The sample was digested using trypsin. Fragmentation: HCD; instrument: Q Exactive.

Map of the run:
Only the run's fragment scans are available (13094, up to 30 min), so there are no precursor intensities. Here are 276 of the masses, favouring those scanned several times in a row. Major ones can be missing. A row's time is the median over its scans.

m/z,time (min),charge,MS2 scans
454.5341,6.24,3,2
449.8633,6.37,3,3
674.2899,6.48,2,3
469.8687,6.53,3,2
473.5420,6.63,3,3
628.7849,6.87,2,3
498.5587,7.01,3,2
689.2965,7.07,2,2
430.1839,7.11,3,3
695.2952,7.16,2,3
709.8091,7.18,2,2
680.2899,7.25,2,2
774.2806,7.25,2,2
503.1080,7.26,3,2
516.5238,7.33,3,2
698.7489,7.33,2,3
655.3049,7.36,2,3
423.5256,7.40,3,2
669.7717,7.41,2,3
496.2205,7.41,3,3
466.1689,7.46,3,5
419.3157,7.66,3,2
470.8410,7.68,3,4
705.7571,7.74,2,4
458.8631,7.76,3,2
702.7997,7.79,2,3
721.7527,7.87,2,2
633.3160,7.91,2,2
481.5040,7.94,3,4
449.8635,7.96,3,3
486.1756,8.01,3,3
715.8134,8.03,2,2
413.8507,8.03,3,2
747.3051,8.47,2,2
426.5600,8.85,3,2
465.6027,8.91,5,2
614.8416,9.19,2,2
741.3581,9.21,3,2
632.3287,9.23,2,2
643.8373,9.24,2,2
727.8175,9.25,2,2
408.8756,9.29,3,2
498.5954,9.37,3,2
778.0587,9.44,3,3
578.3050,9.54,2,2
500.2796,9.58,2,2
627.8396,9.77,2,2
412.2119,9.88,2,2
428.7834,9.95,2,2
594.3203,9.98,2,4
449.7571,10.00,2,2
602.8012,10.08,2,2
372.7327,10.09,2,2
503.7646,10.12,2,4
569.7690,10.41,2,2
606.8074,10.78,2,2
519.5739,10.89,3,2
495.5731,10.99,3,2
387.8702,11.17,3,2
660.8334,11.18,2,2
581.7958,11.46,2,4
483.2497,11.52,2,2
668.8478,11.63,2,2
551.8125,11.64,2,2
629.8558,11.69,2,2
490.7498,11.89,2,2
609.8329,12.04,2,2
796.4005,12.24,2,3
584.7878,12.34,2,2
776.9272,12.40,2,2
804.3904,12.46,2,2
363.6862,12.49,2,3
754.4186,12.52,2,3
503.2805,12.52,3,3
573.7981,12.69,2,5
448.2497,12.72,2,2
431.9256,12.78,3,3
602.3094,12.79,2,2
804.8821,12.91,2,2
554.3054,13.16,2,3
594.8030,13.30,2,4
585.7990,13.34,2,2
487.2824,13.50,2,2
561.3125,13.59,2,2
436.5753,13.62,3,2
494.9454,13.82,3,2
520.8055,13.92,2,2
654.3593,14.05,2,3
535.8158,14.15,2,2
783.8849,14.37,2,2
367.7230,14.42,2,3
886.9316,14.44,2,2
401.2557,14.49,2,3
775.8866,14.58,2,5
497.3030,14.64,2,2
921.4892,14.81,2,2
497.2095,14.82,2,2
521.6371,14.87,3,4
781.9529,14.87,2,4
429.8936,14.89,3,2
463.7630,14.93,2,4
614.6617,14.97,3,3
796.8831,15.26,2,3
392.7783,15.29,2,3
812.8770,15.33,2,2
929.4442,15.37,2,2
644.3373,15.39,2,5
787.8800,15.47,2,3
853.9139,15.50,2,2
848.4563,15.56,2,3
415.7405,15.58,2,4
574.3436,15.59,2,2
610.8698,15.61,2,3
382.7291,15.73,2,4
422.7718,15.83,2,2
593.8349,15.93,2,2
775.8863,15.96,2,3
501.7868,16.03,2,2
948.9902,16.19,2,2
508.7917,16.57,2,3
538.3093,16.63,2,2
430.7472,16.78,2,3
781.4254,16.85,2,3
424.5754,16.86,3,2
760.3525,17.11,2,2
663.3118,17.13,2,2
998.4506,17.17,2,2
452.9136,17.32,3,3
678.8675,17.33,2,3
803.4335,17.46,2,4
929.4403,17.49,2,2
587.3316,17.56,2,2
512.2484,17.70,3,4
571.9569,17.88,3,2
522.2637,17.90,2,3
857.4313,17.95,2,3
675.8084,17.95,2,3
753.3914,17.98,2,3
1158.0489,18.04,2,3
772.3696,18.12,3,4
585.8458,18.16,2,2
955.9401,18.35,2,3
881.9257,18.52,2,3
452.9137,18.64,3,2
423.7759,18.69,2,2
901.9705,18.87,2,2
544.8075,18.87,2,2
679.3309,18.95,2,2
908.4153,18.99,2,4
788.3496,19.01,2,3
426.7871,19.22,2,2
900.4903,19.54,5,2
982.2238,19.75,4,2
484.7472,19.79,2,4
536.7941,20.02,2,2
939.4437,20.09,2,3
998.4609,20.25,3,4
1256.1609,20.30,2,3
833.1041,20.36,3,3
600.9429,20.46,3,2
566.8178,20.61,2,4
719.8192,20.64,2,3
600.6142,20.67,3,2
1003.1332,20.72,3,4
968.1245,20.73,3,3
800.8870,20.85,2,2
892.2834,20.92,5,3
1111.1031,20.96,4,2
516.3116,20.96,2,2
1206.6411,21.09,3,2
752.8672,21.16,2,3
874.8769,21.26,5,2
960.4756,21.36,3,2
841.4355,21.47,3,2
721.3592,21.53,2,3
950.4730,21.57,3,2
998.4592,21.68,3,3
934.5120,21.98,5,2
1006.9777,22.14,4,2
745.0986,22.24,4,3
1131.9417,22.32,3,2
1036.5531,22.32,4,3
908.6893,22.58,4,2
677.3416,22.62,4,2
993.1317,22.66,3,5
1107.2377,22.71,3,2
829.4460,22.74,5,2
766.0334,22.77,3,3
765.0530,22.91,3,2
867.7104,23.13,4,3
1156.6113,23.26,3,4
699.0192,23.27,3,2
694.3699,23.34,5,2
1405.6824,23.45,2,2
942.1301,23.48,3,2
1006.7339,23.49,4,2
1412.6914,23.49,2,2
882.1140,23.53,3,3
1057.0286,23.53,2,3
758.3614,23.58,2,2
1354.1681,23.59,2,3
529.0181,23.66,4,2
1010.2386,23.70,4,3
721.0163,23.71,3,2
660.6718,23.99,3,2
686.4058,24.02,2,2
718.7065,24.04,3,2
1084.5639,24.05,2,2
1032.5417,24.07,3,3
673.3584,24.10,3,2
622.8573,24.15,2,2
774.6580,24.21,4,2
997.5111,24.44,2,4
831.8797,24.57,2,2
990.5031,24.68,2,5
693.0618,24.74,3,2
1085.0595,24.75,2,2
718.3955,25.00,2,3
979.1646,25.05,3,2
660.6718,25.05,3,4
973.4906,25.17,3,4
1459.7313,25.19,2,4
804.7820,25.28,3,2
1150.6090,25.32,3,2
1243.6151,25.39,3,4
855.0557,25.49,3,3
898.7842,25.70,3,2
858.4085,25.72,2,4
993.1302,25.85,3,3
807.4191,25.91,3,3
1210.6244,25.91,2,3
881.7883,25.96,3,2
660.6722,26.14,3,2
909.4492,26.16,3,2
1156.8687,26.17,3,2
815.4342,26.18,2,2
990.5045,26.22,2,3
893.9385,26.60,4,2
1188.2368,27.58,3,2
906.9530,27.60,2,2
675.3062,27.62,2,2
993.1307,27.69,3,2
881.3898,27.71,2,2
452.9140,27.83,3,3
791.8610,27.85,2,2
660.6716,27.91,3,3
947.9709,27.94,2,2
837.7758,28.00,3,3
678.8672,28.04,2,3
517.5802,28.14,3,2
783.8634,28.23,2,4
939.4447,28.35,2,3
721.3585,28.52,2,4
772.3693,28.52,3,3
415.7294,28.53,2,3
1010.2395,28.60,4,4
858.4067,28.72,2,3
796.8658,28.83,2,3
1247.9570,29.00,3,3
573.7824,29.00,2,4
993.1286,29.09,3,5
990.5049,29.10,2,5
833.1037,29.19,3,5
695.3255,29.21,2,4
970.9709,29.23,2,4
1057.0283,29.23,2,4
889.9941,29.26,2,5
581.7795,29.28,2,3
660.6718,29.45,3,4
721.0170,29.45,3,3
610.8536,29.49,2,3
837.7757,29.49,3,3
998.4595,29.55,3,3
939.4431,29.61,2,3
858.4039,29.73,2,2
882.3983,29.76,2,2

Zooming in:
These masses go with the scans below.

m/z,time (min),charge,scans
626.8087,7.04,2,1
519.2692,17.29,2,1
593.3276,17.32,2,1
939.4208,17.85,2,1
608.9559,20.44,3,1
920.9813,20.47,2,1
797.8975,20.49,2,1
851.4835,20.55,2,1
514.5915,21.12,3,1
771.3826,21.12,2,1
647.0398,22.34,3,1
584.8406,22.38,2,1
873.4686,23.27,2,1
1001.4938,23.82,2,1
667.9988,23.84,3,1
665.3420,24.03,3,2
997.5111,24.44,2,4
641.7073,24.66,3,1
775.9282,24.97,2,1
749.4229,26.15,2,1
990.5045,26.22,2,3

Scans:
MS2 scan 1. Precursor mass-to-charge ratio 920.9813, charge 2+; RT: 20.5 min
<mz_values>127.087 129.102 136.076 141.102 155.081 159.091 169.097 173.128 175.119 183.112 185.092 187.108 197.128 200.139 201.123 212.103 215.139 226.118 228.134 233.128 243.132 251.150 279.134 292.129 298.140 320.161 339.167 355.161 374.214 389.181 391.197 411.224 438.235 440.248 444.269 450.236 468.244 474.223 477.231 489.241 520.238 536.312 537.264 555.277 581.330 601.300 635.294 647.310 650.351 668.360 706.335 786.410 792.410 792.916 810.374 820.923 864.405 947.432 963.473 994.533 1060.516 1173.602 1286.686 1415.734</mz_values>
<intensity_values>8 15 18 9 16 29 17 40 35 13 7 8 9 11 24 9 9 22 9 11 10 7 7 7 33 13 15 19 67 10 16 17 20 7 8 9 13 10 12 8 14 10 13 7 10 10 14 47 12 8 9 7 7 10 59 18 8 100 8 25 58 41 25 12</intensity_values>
Match: SLGPAELLLHYGTDAQR
Estimated confidence: very strong, 99%
Fragment assignments: 127.09 int(GP-CO) | 136.08 Imm-Y | 141.10 int(PA-CO) | 155.08 int(GP) | 169.10 int(PA) | 173.13 a2 | 175.12 y1 | 183.11 b2-H2O | 201.12 b2 | 215.14 int(EL-CO) | 226.12 int(GPA) | 243.13 int(EL) | 251.15 int(LH) | 298.14 int(PAE) | 355.16 int(GPAE) | 374.21 y3 | 411.22 int(PAEL) | 474.22 y8++ | 489.24 y4 | 537.26 b6-H2O | 555.28 b6 | 647.31 y6 | 650.35 b7-H2O | 668.36 b7 | 792.41 y14++ | 792.92 y14++ iso1 | 810.37 y7 | 820.92 y15++ | 947.43 y8 | 1060.52 y9 | 1173.60 y10 | 1286.69 y11 | 1415.73 y12

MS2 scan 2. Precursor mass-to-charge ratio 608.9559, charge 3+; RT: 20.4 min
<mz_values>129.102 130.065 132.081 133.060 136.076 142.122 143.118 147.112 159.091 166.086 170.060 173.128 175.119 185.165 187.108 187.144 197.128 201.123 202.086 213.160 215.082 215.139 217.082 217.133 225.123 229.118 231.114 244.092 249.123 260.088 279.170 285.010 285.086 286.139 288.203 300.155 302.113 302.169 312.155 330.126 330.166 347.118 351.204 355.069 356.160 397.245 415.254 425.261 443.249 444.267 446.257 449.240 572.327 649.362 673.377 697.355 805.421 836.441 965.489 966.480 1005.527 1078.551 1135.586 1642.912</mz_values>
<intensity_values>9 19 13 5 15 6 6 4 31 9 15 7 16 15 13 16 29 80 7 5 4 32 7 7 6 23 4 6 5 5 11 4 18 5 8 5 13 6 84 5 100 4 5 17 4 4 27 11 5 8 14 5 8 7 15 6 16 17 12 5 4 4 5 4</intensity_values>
Match: WDVSSDGLEYTFHLR
Estimated confidence: very strong, 99%
Fragment assignments: 136.08 Imm-Y | 159.09 Imm-W | 175.12 y1 | 288.20 y2 | 302.11 b2 | 425.26 y3 | 572.33 y4 | 673.38 y5 | 836.44 y6 | 965.49 y7 | 1135.59 y9

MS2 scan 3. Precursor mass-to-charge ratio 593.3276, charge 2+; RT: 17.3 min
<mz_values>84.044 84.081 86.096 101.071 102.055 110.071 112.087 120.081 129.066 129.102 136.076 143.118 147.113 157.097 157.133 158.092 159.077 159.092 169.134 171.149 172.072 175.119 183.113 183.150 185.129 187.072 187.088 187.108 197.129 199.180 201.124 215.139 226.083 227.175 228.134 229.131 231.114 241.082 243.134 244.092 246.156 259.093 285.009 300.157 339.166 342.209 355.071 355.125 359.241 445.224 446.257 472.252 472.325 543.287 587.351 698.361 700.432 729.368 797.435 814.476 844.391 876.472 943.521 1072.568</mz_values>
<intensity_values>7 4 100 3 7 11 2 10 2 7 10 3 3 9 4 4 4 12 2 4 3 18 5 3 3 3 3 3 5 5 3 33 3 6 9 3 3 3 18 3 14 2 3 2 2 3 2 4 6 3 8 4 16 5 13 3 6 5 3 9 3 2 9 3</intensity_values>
Match: unidentified

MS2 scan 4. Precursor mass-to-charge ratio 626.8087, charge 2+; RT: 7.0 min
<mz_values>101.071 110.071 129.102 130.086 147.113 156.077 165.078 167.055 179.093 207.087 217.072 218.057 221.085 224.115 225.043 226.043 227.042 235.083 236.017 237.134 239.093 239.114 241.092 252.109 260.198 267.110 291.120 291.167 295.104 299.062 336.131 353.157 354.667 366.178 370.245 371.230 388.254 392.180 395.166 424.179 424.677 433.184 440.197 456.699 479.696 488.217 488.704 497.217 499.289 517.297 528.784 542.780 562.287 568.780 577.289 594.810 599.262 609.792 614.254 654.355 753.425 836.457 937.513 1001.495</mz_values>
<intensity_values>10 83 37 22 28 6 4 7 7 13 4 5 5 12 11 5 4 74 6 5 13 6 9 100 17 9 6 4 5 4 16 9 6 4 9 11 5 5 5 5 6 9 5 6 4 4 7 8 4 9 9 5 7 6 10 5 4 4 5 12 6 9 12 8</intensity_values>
Match: NHTM(ox)VHEQLK
Estimated confidence: very strong, 99%
Fragment assignments: 101.07 Imm-Q | 110.07 Imm-H | 129.10 y1-H2O | 130.09 y1-NH3 | 147.11 y1 | 224.12 a2 | 235.08 b2-NH3 | 237.13 int(VH) | 239.11 int(HT) | 252.11 b2 | 260.20 y2 | 267.11 int(HE) | 336.13 b3-NH3 | 353.16 b3 | 366.18 int(VHE) | 370.25 y3-H2O | 371.23 y3-NH3 | 388.25 y3 | 395.17 int(HEQ) | 424.18 b7-H2O++ | 424.68 b7-NH3++ | 433.18 b7++ | 488.70 b8-NH3++ | 497.22 b8++ | 499.29 y4-H2O | 517.30 y4 | 594.81 prec-CH4SO++ | 599.26 b5 | 654.36 y5 | 753.43 y6 | 836.46 y7-CH4SO | 937.51 y8-CH4SO | 1001.50 y8

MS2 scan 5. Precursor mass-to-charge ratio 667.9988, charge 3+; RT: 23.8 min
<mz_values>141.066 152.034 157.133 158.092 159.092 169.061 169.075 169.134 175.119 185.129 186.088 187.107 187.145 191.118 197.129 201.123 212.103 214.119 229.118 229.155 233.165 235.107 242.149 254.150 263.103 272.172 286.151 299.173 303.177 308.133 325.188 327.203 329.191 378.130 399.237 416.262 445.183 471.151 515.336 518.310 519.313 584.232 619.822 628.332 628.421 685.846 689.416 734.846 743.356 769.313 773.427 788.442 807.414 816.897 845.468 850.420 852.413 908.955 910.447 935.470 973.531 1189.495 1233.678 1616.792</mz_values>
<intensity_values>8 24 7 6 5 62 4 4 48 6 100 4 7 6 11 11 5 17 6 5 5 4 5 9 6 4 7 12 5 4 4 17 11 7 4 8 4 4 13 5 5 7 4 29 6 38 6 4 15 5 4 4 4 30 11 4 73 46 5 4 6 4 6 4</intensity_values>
Match: GQIAFDDFIQGC(cam)IVLQR with a sodium ion in place of a proton (+21.982 Da) (unlocalised)
Estimated confidence: strong, 90%
Fragment assignments: 157.13 int(IA-CO) | 158.09 a2 | 169.06 b2-NH3 | 175.12 y1 | 185.13 int(IA) | 186.09 b2 | 235.11 int(FD-CO) | 242.15 int(QI) | 263.10 int(FD) | 286.15 y2-NH3 | 299.17 b3 | 303.18 y2 | 399.24 y3-NH3 | 416.26 y3 | 471.15 int(AFDD(na)) | 515.34 y4 | 628.42 y5 | 685.85 y11++ | 734.85 y12-NH3++ | 743.36 y12++ | 769.31 b7 | 788.44 y6 | 816.90 y13++ | 845.47 y7 | 852.41 y14++ | 908.96 y15++ | 973.53 y8 | 1233.68 y10

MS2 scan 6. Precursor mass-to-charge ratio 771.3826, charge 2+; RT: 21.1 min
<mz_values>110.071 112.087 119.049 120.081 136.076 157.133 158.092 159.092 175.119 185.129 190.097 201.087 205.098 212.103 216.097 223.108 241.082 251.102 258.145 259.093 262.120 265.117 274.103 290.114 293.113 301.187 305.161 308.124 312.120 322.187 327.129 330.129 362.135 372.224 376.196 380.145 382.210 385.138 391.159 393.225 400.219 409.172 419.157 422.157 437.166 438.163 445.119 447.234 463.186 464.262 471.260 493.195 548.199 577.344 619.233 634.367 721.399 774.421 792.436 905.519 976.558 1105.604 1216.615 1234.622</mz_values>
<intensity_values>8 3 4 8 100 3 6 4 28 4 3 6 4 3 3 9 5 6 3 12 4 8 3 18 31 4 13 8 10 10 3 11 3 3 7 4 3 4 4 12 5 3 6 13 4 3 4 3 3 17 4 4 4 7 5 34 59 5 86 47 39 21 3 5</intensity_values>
Match: GSYEEALASGIAAFR
Estimated confidence: very strong, 99%
Fragment assignments: 112.09 Imm-R-NH3 | 120.08 Imm-F | 136.08 Imm-Y | 157.13 int(AL-CO) | 158.09 y1-NH3 | 175.12 y1 | 185.13 int(AL) | 201.09 int(EA) | 216.10 int(ASG) | 223.11 int(SY-CO) | 241.08 int(EE-H2O) | 251.10 int(SY) | 258.15 int(SGI) | 259.09 int(EE) | 265.12 int(YE-CO) | 290.11 b3-H2O | 293.11 int(YE) | 305.16 y2-NH3 | 308.12 b3 | 312.12 int(EEA-H2O) | 322.19 y2 | 330.13 int(EEA) | 362.14 int(SYE-H2O) | 376.20 y3-NH3 | 380.15 int(SYE) | 393.23 y3 | 409.17 a4 | 419.16 b4-H2O | 422.16 int(YEE) | 437.17 b4 | 447.23 y4-NH3 | 464.26 y4 | 493.20 int(YEEA) | 548.20 b5-H2O | 577.34 y5 | 619.23 b6-H2O | 634.37 y6 | 721.40 y7 | 774.42 y8-H2O | 792.44 y8 | 905.52 y9 | 976.56 y10 | 1105.60 y11

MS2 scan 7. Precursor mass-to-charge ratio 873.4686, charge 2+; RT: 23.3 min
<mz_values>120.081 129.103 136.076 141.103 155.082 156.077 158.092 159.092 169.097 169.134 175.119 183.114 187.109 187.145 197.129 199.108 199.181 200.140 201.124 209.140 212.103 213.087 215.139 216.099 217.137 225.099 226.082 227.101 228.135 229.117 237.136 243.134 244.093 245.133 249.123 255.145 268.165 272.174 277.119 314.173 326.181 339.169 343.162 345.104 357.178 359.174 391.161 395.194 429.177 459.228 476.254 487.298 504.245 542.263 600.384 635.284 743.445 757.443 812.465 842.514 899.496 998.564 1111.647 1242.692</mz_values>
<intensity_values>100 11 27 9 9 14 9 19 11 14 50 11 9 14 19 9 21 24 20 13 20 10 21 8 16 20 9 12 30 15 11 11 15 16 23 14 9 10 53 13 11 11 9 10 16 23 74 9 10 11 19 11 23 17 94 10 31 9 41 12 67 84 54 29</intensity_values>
Match: FENLMIVSPDIGGVVR
Estimated confidence: very strong, 99%
Fragment assignments: 120.08 Imm-F | 158.09 y1-NH3 | 169.10 int(VS-H2O) | 175.12 y1 | 187.11 int(VS) | 200.14 int(NL-CO) | 201.12 int(DI-CO) | 213.09 int(PD) | 216.10 int(EN-CO) | 217.14 int(LM-CO) | 226.08 int(EN-H2O) | 228.14 int(NL) | 229.12 int(DI) | 244.09 int(EN) | 245.13 int(LM) | 249.12 a2 | 277.12 b2 | 339.17 int(ENL-H2O) | 343.16 int(DIGG) | 357.18 int(ENL) | 359.17 int(NLM) | 391.16 b3 | 476.25 a4 | 487.30 y5 | 504.25 b4 | 600.38 y6 | 635.28 b5 | 812.47 y8 | 899.50 y9 | 998.56 y10 | 1111.65 y11 | 1242.69 y12

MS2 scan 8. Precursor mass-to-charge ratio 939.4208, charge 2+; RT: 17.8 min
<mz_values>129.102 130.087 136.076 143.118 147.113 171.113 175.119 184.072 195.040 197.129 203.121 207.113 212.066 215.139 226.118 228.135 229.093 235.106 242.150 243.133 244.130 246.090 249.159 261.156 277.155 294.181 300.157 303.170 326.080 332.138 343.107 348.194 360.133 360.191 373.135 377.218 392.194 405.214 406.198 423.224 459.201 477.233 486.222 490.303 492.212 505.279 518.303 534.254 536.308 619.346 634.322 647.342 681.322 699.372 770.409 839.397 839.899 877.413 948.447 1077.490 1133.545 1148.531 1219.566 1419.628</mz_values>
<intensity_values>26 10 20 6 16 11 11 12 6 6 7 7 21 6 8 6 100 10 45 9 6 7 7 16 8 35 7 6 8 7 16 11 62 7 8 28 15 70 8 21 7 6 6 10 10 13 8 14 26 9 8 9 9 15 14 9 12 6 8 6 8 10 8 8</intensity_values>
Match: NNMVEAAAEANEELMNK
Estimated confidence: very strong, 99%
Fragment assignments: 129.10 y1-H2O | 130.09 y1-NH3 | 147.11 y1 | 212.07 b2-NH3 | 229.09 b2 | 244.13 y2-NH3 | 261.16 y2 | 300.16 int(VEA) | 332.14 a3 | 343.11 b3-NH3 | 360.13 b3 | 373.14 int(NEE) | 392.19 y3 | 459.20 b4 | 486.22 int(NEEL) | 505.28 y4 | 634.32 y5 | 877.41 y7 | 948.45 y8 | 1077.49 y9 | 1148.53 y10 | 1219.57 y11 | 1419.63 y13

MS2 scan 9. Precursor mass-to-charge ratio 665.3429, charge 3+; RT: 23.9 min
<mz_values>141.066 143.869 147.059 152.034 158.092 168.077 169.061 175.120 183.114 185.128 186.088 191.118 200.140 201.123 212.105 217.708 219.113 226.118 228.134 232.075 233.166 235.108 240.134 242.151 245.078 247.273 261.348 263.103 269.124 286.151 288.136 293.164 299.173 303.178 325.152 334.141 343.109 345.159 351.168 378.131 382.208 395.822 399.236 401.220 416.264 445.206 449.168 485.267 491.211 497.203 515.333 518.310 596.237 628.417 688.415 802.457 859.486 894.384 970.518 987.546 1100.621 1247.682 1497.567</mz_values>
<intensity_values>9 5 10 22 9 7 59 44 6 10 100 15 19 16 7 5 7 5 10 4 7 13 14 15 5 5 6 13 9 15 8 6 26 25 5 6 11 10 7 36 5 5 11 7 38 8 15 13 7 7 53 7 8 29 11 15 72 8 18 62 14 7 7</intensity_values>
Compared with scan 5, this peptide measures about 7.97 Da lighter. Recurring here: that scan's b2, b3, y1, y2, y3, y4 and y5.
Match: GQIAFDDFIQGC(pam)IVLQR
Estimated confidence: strong, 90%
Fragment assignments: 158.09 a2 | 168.08 b2-H2O | 169.06 b2-NH3 | 175.12 y1 | 185.13 int(IA) | 186.09 b2 | 191.12 int(AF-CO) | 219.11 int(AF) | 232.08 int(GC(pam)) | 235.11 int(FD-CO) | 242.15 int(QI) | 263.10 int(FD) | 286.15 y2-NH3 | 299.17 b3 | 303.18 y2 | 334.14 int(AFD) | 345.16 int(GC(pam)I) | 378.13 int(FDD) | 399.24 y3-NH3 | 416.26 y3 | 449.17 int(AFDD) | 515.33 y4 | 628.42 y5 | 802.46 y6 | 859.49 y7 | 970.52 y8-NH3 | 987.55 y8 | 1100.62 y9

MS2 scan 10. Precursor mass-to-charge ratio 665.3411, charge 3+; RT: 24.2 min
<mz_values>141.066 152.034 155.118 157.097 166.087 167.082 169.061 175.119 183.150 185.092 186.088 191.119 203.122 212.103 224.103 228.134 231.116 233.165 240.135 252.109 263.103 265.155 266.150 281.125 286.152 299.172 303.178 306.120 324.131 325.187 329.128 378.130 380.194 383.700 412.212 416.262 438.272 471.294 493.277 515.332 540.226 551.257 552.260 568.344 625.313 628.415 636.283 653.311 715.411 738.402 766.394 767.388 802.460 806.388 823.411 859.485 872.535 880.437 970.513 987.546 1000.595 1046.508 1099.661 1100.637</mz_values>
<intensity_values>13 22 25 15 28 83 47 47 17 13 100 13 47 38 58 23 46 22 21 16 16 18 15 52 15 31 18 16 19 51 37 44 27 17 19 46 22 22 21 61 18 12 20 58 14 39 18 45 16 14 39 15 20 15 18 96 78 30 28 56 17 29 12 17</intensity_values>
Same precursor as scan 9 and at about the same time. Recurring here: scan 9's y2, y3, y4, y5, y6, y7, y8 and y9.
Match: GQIAFDDFIQGC(pam)IVLQR
Estimated confidence: strong, 90%
Fragment assignments: 169.06 b2-NH3 | 175.12 y1 | 186.09 b2 | 286.15 y2-NH3 | 299.17 b3 | 303.18 y2 | 378.13 int(FDD) | 416.26 y3 | 515.33 y4 | 628.42 y5 | 802.46 y6 | 859.49 y7 | 970.51 y8-NH3 | 987.55 y8 | 1100.64 y9

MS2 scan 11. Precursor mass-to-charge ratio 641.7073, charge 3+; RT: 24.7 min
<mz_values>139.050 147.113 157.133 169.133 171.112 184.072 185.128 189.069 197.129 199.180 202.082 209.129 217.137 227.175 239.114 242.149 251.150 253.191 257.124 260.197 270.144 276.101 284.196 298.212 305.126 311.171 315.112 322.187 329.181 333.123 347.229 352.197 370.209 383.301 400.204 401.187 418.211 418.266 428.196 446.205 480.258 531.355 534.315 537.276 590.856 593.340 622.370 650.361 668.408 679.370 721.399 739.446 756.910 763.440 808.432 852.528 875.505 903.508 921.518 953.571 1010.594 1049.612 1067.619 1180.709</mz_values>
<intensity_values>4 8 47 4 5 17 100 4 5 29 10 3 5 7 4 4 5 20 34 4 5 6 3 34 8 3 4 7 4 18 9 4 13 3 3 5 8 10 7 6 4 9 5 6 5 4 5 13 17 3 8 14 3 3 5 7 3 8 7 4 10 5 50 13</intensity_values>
Match: IALIGSGMIGGTLAHLASLK
Estimated confidence: very strong, 99%
Fragment assignments: 147.11 y1 | 157.13 a2 | 171.11 int(IG) | 184.07 int(GSG-H2O) | 185.13 b2 | 189.07 int(GM) | 199.18 int(LI-CO) | 202.08 int(GSG) | 227.18 int(LI) | 251.15 int(HL) | 260.20 y2 | 276.10 int(SGM) | 284.20 int(LIG) | 298.21 b3 | 322.19 int(LAH) | 329.18 int(IGGT) | 333.12 int(GSGM) | 347.23 y3 | 418.27 y4 | 531.36 y5 | 534.32 y11++ | 590.86 y12++ | 668.41 y6 | 739.45 y7 | 756.91 y16++ | 852.53 y8 | 953.57 y9 | 1010.59 y10 | 1049.61 y11-H2O | 1067.62 y11 | 1180.71 y12

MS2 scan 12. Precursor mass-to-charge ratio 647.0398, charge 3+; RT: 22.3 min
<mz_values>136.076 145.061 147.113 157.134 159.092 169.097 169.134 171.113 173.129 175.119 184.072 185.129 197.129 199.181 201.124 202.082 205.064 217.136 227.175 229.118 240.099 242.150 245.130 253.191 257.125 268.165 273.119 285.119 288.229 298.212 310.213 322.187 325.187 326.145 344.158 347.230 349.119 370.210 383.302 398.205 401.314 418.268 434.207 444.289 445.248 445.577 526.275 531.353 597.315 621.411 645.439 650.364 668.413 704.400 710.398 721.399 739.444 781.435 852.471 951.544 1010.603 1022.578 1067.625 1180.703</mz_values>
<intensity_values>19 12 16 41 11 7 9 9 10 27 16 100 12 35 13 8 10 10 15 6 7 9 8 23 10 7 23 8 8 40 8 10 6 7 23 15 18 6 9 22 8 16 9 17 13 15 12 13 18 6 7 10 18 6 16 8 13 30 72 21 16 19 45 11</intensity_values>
Relative to scan 11, the neutral mass is about 16.00 Da heavier. Recurring here: that scan's y3, y4, y5, y6, y7, y10, y11 and y12.
Match: IALIGSGM(ox)IGGTLAHLASLK
Estimated confidence: very strong, 99%
Fragment assignments: 147.11 y1 | 157.13 a2 | 184.07 int(GSG-H2O) | 185.13 b2 | 201.12 y4-NH3++ | 202.08 int(GSG) | 298.21 b3 | 322.19 int(LAH) | 347.23 y3 | 349.12 int(GSGM(ox)) | 418.27 y4 | 531.35 y5 | 668.41 y6 | 739.44 y7 | 1010.60 y10 | 1067.63 y11 | 1180.70 y12

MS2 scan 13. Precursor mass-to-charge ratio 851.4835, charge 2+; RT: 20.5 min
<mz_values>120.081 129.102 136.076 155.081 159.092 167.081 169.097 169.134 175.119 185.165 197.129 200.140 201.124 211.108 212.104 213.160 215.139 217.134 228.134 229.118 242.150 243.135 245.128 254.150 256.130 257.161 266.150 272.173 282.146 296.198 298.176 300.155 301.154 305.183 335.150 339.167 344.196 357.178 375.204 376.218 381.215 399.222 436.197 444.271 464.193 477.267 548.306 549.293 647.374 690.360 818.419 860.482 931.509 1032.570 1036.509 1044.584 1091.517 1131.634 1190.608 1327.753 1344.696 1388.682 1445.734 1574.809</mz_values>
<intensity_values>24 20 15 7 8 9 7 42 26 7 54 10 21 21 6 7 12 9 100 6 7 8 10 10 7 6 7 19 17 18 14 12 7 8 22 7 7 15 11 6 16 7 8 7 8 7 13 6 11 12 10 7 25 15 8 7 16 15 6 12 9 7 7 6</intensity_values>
Match: VQFPVVTANVVATAASK
Estimated confidence: very strong, 99%
Fragment assignments: 120.08 Imm-F | 129.10 y1-H2O | 200.14 a2 | 211.11 b2-NH3 | 228.13 b2 | 296.20 int(PVV) | 305.18 y3 | 344.20 int(FPV) | 375.20 b3 | 376.22 y4 | 477.27 y5 | 548.31 y6 | 647.37 y7 | 860.48 y9 | 931.51 y10 | 1032.57 y11 | 1131.63 y12 | 1327.75 y14

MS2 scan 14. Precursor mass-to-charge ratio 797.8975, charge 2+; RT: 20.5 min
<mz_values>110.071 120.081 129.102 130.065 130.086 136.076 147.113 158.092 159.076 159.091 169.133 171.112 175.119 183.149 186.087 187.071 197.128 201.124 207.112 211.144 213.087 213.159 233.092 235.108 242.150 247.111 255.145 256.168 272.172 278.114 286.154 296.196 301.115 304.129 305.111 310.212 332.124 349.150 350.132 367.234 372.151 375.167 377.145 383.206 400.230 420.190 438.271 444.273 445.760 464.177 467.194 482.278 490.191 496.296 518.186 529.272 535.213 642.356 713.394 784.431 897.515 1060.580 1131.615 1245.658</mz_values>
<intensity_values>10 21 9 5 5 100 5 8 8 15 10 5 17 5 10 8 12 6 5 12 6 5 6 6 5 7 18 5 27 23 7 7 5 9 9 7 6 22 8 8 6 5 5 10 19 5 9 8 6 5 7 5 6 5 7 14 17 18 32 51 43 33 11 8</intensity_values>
Match: DAYNAYLAALEQPR
Estimated confidence: very strong, 99%
Fragment assignments: 136.08 Imm-Y | 158.09 y1-NH3 | 159.08 a2 | 175.12 y1 | 186.09 int(NA) | 187.07 b2 | 207.11 int(AY-CO) | 235.11 int(AY) | 255.15 y2-NH3 | 272.17 y2 | 278.11 int(YN) | 332.12 b3-H2O | 349.15 int(AYN) | 350.13 b3 | 383.21 y3-NH3 | 400.23 y3 | 420.19 int(AYNA) | 464.18 b4 | 518.19 b5-NH3 | 529.27 y4 | 535.21 b5 | 642.36 y5 | 713.39 y6 | 784.43 y7 | 897.52 y8 | 1060.58 y9 | 1131.62 y10 | 1245.66 y11

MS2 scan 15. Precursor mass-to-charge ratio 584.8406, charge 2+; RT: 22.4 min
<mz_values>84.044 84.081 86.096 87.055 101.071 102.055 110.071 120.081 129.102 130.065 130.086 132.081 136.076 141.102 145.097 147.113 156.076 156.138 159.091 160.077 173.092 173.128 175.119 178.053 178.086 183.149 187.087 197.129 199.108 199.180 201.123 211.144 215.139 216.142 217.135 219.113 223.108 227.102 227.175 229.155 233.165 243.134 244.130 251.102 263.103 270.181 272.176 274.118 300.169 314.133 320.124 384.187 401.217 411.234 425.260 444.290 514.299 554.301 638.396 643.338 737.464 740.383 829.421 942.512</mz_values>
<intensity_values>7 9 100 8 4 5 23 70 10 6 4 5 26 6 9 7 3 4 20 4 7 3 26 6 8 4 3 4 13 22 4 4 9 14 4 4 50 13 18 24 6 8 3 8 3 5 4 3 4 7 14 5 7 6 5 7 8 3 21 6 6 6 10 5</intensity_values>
Match: LLIWEIPER
Estimated confidence: very strong, 99%
Fragment assignments: 84.04 Imm-E-H2O | 86.10 Imm-L/I | 102.06 Imm-E | 159.09 Imm-W | 175.12 y1 | 199.18 a2 | 227.18 b2 | 384.19 y3-NH3 | 401.22 y3 | 514.30 y4 | 643.34 y5 | 829.42 y6 | 942.51 y7

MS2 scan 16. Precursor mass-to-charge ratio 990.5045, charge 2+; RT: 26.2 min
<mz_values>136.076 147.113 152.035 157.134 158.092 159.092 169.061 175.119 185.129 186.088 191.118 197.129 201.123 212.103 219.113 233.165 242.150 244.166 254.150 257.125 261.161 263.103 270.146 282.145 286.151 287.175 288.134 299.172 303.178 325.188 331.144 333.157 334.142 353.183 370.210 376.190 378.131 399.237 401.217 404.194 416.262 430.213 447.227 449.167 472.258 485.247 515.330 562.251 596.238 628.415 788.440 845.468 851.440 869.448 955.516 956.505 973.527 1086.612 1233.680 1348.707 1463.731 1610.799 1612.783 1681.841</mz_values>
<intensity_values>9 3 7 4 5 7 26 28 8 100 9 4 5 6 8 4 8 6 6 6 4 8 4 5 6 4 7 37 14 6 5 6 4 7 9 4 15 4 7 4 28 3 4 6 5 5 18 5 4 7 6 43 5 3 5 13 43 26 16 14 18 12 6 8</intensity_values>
Against scan 10, this peptide measures about 14.01 Da lighter. Shared peaks include that scan's b2, b3, y1, y2, y3, y4 and y5. Moved by the same mass: scan 10's y6 to 788.44, y7 to 845.47, y8 to 973.53, y9 to 1086.61.
Match: GQIAFDDFIQGC(cam)IVLQR
Estimated confidence: very strong, 99%
Fragment assignments: 157.13 int(IA-CO) | 158.09 a2 | 169.06 b2-NH3 | 175.12 y1 | 185.13 int(IA) | 186.09 b2 | 191.12 int(AF-CO) | 219.11 int(AF) | 233.17 int(FI-CO) | 242.15 int(QI) | 261.16 int(FI) | 263.10 int(FD) | 282.15 b3-NH3 | 286.15 y2-NH3 | 299.17 b3 | 303.18 y2 | 331.14 int(GC(cam)I) | 334.14 int(AFD) | 353.18 b4-NH3 | 370.21 b4 | 376.19 int(DFI) | 378.13 int(FDD) | 399.24 y3-NH3 | 416.26 y3 | 430.21 int(GC(cam)IV) | 447.23 int(IAFD) | 449.17 int(AFDD) | 515.33 y4 | 628.42 y5 | 788.44 y6 | 845.47 y7 | 956.51 y8-NH3 | 973.53 y8 | 1086.61 y9 | 1233.68 y10 | 1348.71 y11 | 1463.73 y12 | 1610.80 y13 | 1681.84 y14

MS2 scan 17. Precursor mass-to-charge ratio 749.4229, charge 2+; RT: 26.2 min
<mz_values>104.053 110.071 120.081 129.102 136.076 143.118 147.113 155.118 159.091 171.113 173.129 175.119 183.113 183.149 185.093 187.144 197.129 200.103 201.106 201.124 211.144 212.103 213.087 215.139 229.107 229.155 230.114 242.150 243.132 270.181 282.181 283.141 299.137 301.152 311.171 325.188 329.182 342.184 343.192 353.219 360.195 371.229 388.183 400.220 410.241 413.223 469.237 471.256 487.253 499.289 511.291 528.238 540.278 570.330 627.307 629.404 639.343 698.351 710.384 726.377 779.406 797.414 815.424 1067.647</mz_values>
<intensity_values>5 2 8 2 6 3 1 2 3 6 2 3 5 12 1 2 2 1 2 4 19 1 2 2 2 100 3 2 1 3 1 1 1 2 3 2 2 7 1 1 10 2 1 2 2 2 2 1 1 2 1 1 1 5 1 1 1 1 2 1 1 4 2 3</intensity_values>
Match: AVVTQASSAIPIMPL
Estimated confidence: very strong, 99%
Fragment assignments: 104.05 Imm-M | 143.12 a2 | 171.11 b2 | 173.13 int(VT-CO) | 183.11 int(VT-H2O) | 200.10 int(QA) | 201.12 int(VT) | 211.14 y2-H2O | 212.10 int(TQ-H2O) | 229.16 y2 | 230.11 int(TQ) | 270.18 b3 | 282.18 int(AIP) | 283.14 int(TQA-H2O) | 301.15 int(TQA) | 311.17 int(VTQ-H2O) | 329.18 int(VTQ) | 342.18 y3-H2O | 353.22 b4-H2O | 360.20 y3 | 371.23 b4 | 388.18 int(TQAS) | 400.22 int(VTQA) | 499.29 b5 | 570.33 b6 | 639.34 b7-H2O | 726.38 b8-H2O | 797.41 b9-H2O | 815.42 b9

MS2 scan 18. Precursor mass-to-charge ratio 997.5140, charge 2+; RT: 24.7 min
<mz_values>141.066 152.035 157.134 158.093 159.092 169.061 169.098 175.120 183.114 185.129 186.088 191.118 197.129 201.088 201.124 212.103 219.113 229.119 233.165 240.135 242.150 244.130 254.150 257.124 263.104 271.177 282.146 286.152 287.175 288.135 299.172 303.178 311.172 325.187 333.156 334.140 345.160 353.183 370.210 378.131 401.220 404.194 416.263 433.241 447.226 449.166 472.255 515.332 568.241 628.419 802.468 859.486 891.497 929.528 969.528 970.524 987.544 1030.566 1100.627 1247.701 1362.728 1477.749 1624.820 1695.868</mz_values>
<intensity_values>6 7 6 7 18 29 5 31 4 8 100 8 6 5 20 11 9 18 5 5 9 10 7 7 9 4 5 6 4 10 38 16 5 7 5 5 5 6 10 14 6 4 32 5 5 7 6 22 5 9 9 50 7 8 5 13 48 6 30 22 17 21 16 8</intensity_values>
The same neutral mass as scan 9, at another charge. The peaks in common include that scan's y2, y3, y4, y5, y6, y7, y8 and y9.
Match: GQIAFDDFIQGC(pam)IVLQR
Estimated confidence: strong, 90%
Fragment assignments: 157.13 int(IA-CO) | 158.09 a2 | 169.06 b2-NH3 | 175.12 y1 | 185.13 int(IA) | 186.09 b2 | 191.12 int(AF-CO) | 219.11 int(AF) | 242.15 int(QI) | 263.10 int(FD) | 271.18 a3 | 282.15 b3-NH3 | 286.15 y2-NH3 | 299.17 b3 | 303.18 y2 | 334.14 int(AFD) | 345.16 int(GC(pam)I) | 353.18 b4-NH3 | 370.21 b4 | 378.13 int(FDD) | 416.26 y3 | 447.23 int(IAFD) | 449.17 int(AFDD) | 515.33 y4 | 628.42 y5 | 802.47 y6 | 859.49 y7 | 970.52 y8-NH3 | 987.54 y8 | 1100.63 y9 | 1247.70 y10 | 1362.73 y11 | 1477.75 y12 | 1624.82 y13 | 1695.87 y14

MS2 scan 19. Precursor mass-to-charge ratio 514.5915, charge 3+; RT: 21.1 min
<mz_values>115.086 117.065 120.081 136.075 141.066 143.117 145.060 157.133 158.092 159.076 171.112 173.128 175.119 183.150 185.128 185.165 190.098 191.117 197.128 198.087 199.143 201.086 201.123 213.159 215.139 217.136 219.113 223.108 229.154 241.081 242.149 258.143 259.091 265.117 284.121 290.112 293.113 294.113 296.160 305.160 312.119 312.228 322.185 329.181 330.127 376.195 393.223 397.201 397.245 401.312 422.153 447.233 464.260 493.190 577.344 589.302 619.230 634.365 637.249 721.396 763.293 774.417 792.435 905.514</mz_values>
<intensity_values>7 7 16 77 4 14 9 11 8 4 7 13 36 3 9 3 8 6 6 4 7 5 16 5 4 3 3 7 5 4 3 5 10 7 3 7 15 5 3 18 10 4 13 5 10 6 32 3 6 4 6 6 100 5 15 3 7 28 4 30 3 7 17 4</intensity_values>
The same neutral mass as scan 6, at another charge and at about the same time. The peaks in common include scan 6's y2, y3, y4, y5, y6, y7, y8 and y9.
Match: GSYEEALASGIAAFR
Estimated confidence: very strong, 99%
Fragment assignments: 117.07 a2 | 120.08 Imm-F | 136.08 Imm-Y | 141.07 int(AS-H2O) | 143.12 int(GI-CO) | 145.06 b2 | 157.13 int(AL-CO) | 158.09 y1-NH3 | 159.08 int(AS) | 171.11 int(GI) | 175.12 y1 | 185.13 int(AL) | 191.12 int(AF-CO) | 201.09 int(EA) | 219.11 int(AF) | 241.08 int(EE-H2O) | 242.15 int(GIA) | 258.14 int(SGI) | 259.09 int(EE) | 265.12 int(YE-CO) | 290.11 b3-H2O | 293.11 int(YE) | 305.16 y2-NH3 | 312.12 int(EEA-H2O) | 322.19 y2 | 329.18 int(LASG) | 330.13 int(EEA) | 376.20 y3-NH3 | 393.22 y3 | 422.15 int(YEE) | 447.23 y4-NH3 | 464.26 y4 | 493.19 int(YEEA) | 577.34 y5 | 619.23 b6-H2O | 634.37 y6 | 637.25 b6 | 721.40 y7 | 774.42 y8-H2O | 792.44 y8 | 905.51 y9

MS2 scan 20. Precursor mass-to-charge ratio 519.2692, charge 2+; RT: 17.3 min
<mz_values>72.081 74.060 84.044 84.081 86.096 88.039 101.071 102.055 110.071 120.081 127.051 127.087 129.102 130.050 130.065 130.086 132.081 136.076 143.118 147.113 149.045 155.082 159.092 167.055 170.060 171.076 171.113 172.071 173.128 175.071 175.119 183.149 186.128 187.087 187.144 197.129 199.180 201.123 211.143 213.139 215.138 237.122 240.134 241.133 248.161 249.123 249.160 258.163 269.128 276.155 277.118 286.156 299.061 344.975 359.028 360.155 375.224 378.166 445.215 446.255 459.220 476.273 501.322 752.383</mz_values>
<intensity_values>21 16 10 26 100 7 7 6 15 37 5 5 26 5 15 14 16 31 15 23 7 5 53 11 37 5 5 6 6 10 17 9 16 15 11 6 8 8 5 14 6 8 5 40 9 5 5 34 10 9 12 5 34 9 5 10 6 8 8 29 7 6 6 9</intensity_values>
Match: WVFETVEK
Estimated confidence: very strong, 99%
Fragment assignments: 72.08 Imm-V | 74.06 Imm-T | 84.04 Imm-E-H2O | 84.08 Imm-K-NH3 | 102.06 Imm-E | 120.08 Imm-F | 129.10 y1-H2O | 130.09 y1-NH3 | 147.11 y1 | 159.09 Imm-W | 258.16 a2 | 276.16 y2 | 286.16 b2 | 360.16 int(FET-H2O) | 375.22 y3 | 378.17 int(FET) | 476.27 y4 | 752.38 y6

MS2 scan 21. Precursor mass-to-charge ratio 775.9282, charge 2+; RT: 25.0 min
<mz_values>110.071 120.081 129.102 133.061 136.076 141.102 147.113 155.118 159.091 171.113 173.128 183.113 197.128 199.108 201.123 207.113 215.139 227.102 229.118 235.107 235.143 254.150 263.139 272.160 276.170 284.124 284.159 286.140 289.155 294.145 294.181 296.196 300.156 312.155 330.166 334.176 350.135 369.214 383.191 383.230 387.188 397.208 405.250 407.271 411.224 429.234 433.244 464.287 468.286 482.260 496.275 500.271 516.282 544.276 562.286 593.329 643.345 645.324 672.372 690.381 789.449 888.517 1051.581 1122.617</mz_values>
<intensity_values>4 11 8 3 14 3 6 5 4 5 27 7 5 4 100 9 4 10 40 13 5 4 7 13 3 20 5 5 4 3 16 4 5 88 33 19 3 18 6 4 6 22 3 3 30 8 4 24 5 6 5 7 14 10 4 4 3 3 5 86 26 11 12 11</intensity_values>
Match: none found

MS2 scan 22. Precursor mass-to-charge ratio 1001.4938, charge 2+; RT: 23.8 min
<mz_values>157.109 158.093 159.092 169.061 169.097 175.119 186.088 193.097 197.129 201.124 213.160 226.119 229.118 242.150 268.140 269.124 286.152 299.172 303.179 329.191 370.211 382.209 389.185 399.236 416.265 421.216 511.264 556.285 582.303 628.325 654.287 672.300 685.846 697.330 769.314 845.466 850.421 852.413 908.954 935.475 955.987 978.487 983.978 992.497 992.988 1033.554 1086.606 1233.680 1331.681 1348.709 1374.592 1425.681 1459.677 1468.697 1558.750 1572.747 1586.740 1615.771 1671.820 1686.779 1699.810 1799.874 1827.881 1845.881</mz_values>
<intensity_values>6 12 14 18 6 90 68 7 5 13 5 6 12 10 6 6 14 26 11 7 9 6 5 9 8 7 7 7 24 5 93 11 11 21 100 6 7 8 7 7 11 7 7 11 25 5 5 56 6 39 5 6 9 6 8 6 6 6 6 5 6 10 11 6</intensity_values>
Same neutral mass as scan 5, in a different charge state and at about the same time. A modification may sit on another residue here, which would move the fragments between the two sites. Recurring here: that scan's b7, y1, y2, y3, y7, y10, y14++ and y15++.
Match: GQIAFDDFIQGC(cam)IVLQR + a sodium ion in place of a proton (+21.982 Da) (site open)
Estimated confidence: strong, 90%
Fragment assignments: 157.11 y1-H2O | 158.09 a2 | 169.06 b2-NH3 | 175.12 y1 | 186.09 b2 | 213.16 int(IV) | 242.15 int(QI) | 286.15 y2-NH3 | 299.17 b3 | 303.18 y2 | 370.21 b4 | 399.24 y3-NH3 | 416.27 y3 | 654.29 b6 | 769.31 b7 | 845.47 y7 | 852.41 y14++ | 908.95 y15++ | 992.50 prec-H2O++ | 992.99 prec-NH3++ | 1086.61 y9 | 1233.68 y10 | 1331.68 y11-NH3 | 1348.71 y11 | 1374.59 b12 | 1468.70 y12-NH3 | 1586.74 b14 | 1615.77 y13-NH3 | 1671.82 a15 | 1686.78 y14-NH3 | 1699.81 b15 | 1799.87 y15-NH3 | 1827.88 b16

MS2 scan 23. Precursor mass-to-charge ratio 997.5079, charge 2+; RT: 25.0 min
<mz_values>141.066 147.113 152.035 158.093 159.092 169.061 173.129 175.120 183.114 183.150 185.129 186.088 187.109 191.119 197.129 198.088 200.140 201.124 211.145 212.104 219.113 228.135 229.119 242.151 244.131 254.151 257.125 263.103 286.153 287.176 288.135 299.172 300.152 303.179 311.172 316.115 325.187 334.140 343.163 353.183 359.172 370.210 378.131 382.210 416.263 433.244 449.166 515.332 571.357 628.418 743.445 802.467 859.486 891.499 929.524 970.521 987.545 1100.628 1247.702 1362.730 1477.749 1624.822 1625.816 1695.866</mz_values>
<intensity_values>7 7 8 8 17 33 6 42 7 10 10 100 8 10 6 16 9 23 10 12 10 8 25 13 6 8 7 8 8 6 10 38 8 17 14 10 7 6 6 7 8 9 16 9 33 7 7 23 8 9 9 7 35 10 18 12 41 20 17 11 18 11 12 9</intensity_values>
Same neutral mass as scan 10, in a different charge state. Shared peaks include that scan's y2, y3, y4, y5, y6, y7, y8 and y9.
Match: GQIAFDDFIQGC(pam)IVLQR
Estimated confidence: strong, 90%
Fragment assignments: 158.09 a2 | 169.06 b2-NH3 | 175.12 y1 | 185.13 int(IA) | 186.09 b2 | 191.12 int(AF-CO) | 219.11 int(AF) | 242.15 int(QI) | 263.10 int(FD) | 286.15 y2-NH3 | 299.17 b3 | 303.18 y2 | 334.14 int(AFD) | 353.18 b4-NH3 | 370.21 b4 | 378.13 int(FDD) | 416.26 y3 | 449.17 int(AFDD) | 515.33 y4 | 628.42 y5 | 802.47 y6 | 859.49 y7 | 970.52 y8-NH3 | 987.55 y8 | 1100.63 y9 | 1247.70 y10 | 1362.73 y11 | 1477.75 y12 | 1624.82 y13 | 1625.82 y13 iso1 | 1695.87 y14

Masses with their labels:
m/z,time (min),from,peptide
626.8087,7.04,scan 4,NHTM(ox)VHEQLK
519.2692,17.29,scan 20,WVFETVEK
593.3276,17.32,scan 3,unlabelled
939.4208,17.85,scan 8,NNMVEAAAEANEELMNK
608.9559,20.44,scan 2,WDVSSDGLEYTFHLR
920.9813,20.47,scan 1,SLGPAELLLHYGTDAQR
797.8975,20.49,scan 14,DAYNAYLAALEQPR
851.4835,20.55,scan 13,VQFPVVTANVVATAASK
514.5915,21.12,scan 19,GSYEEALASGIAAFR
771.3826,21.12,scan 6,GSYEEALASGIAAFR
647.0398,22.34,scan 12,IALIGSGM(ox)IGGTLAHLASLK
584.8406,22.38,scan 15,LLIWEIPER
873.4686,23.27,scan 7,FENLMIVSPDIGGVVR
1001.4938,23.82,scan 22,"GQIAFDDFIQGC(cam)IVLQR plus a sodium ion in place of a proton (+21.982 Da), site not determined"
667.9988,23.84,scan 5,GQIAFDDFIQGC(cam)IVLQR with a sodium ion in place of a proton (+21.982 Da) (unlocalised)
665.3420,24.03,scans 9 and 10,GQIAFDDFIQGC(pam)IVLQR
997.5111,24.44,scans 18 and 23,GQIAFDDFIQGC(pam)IVLQR
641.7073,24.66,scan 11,IALIGSGMIGGTLAHLASLK
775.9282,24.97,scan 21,unlabelled
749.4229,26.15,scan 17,AVVTQASSAIPIMPL
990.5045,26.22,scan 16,GQIAFDDFIQGC(cam)IVLQR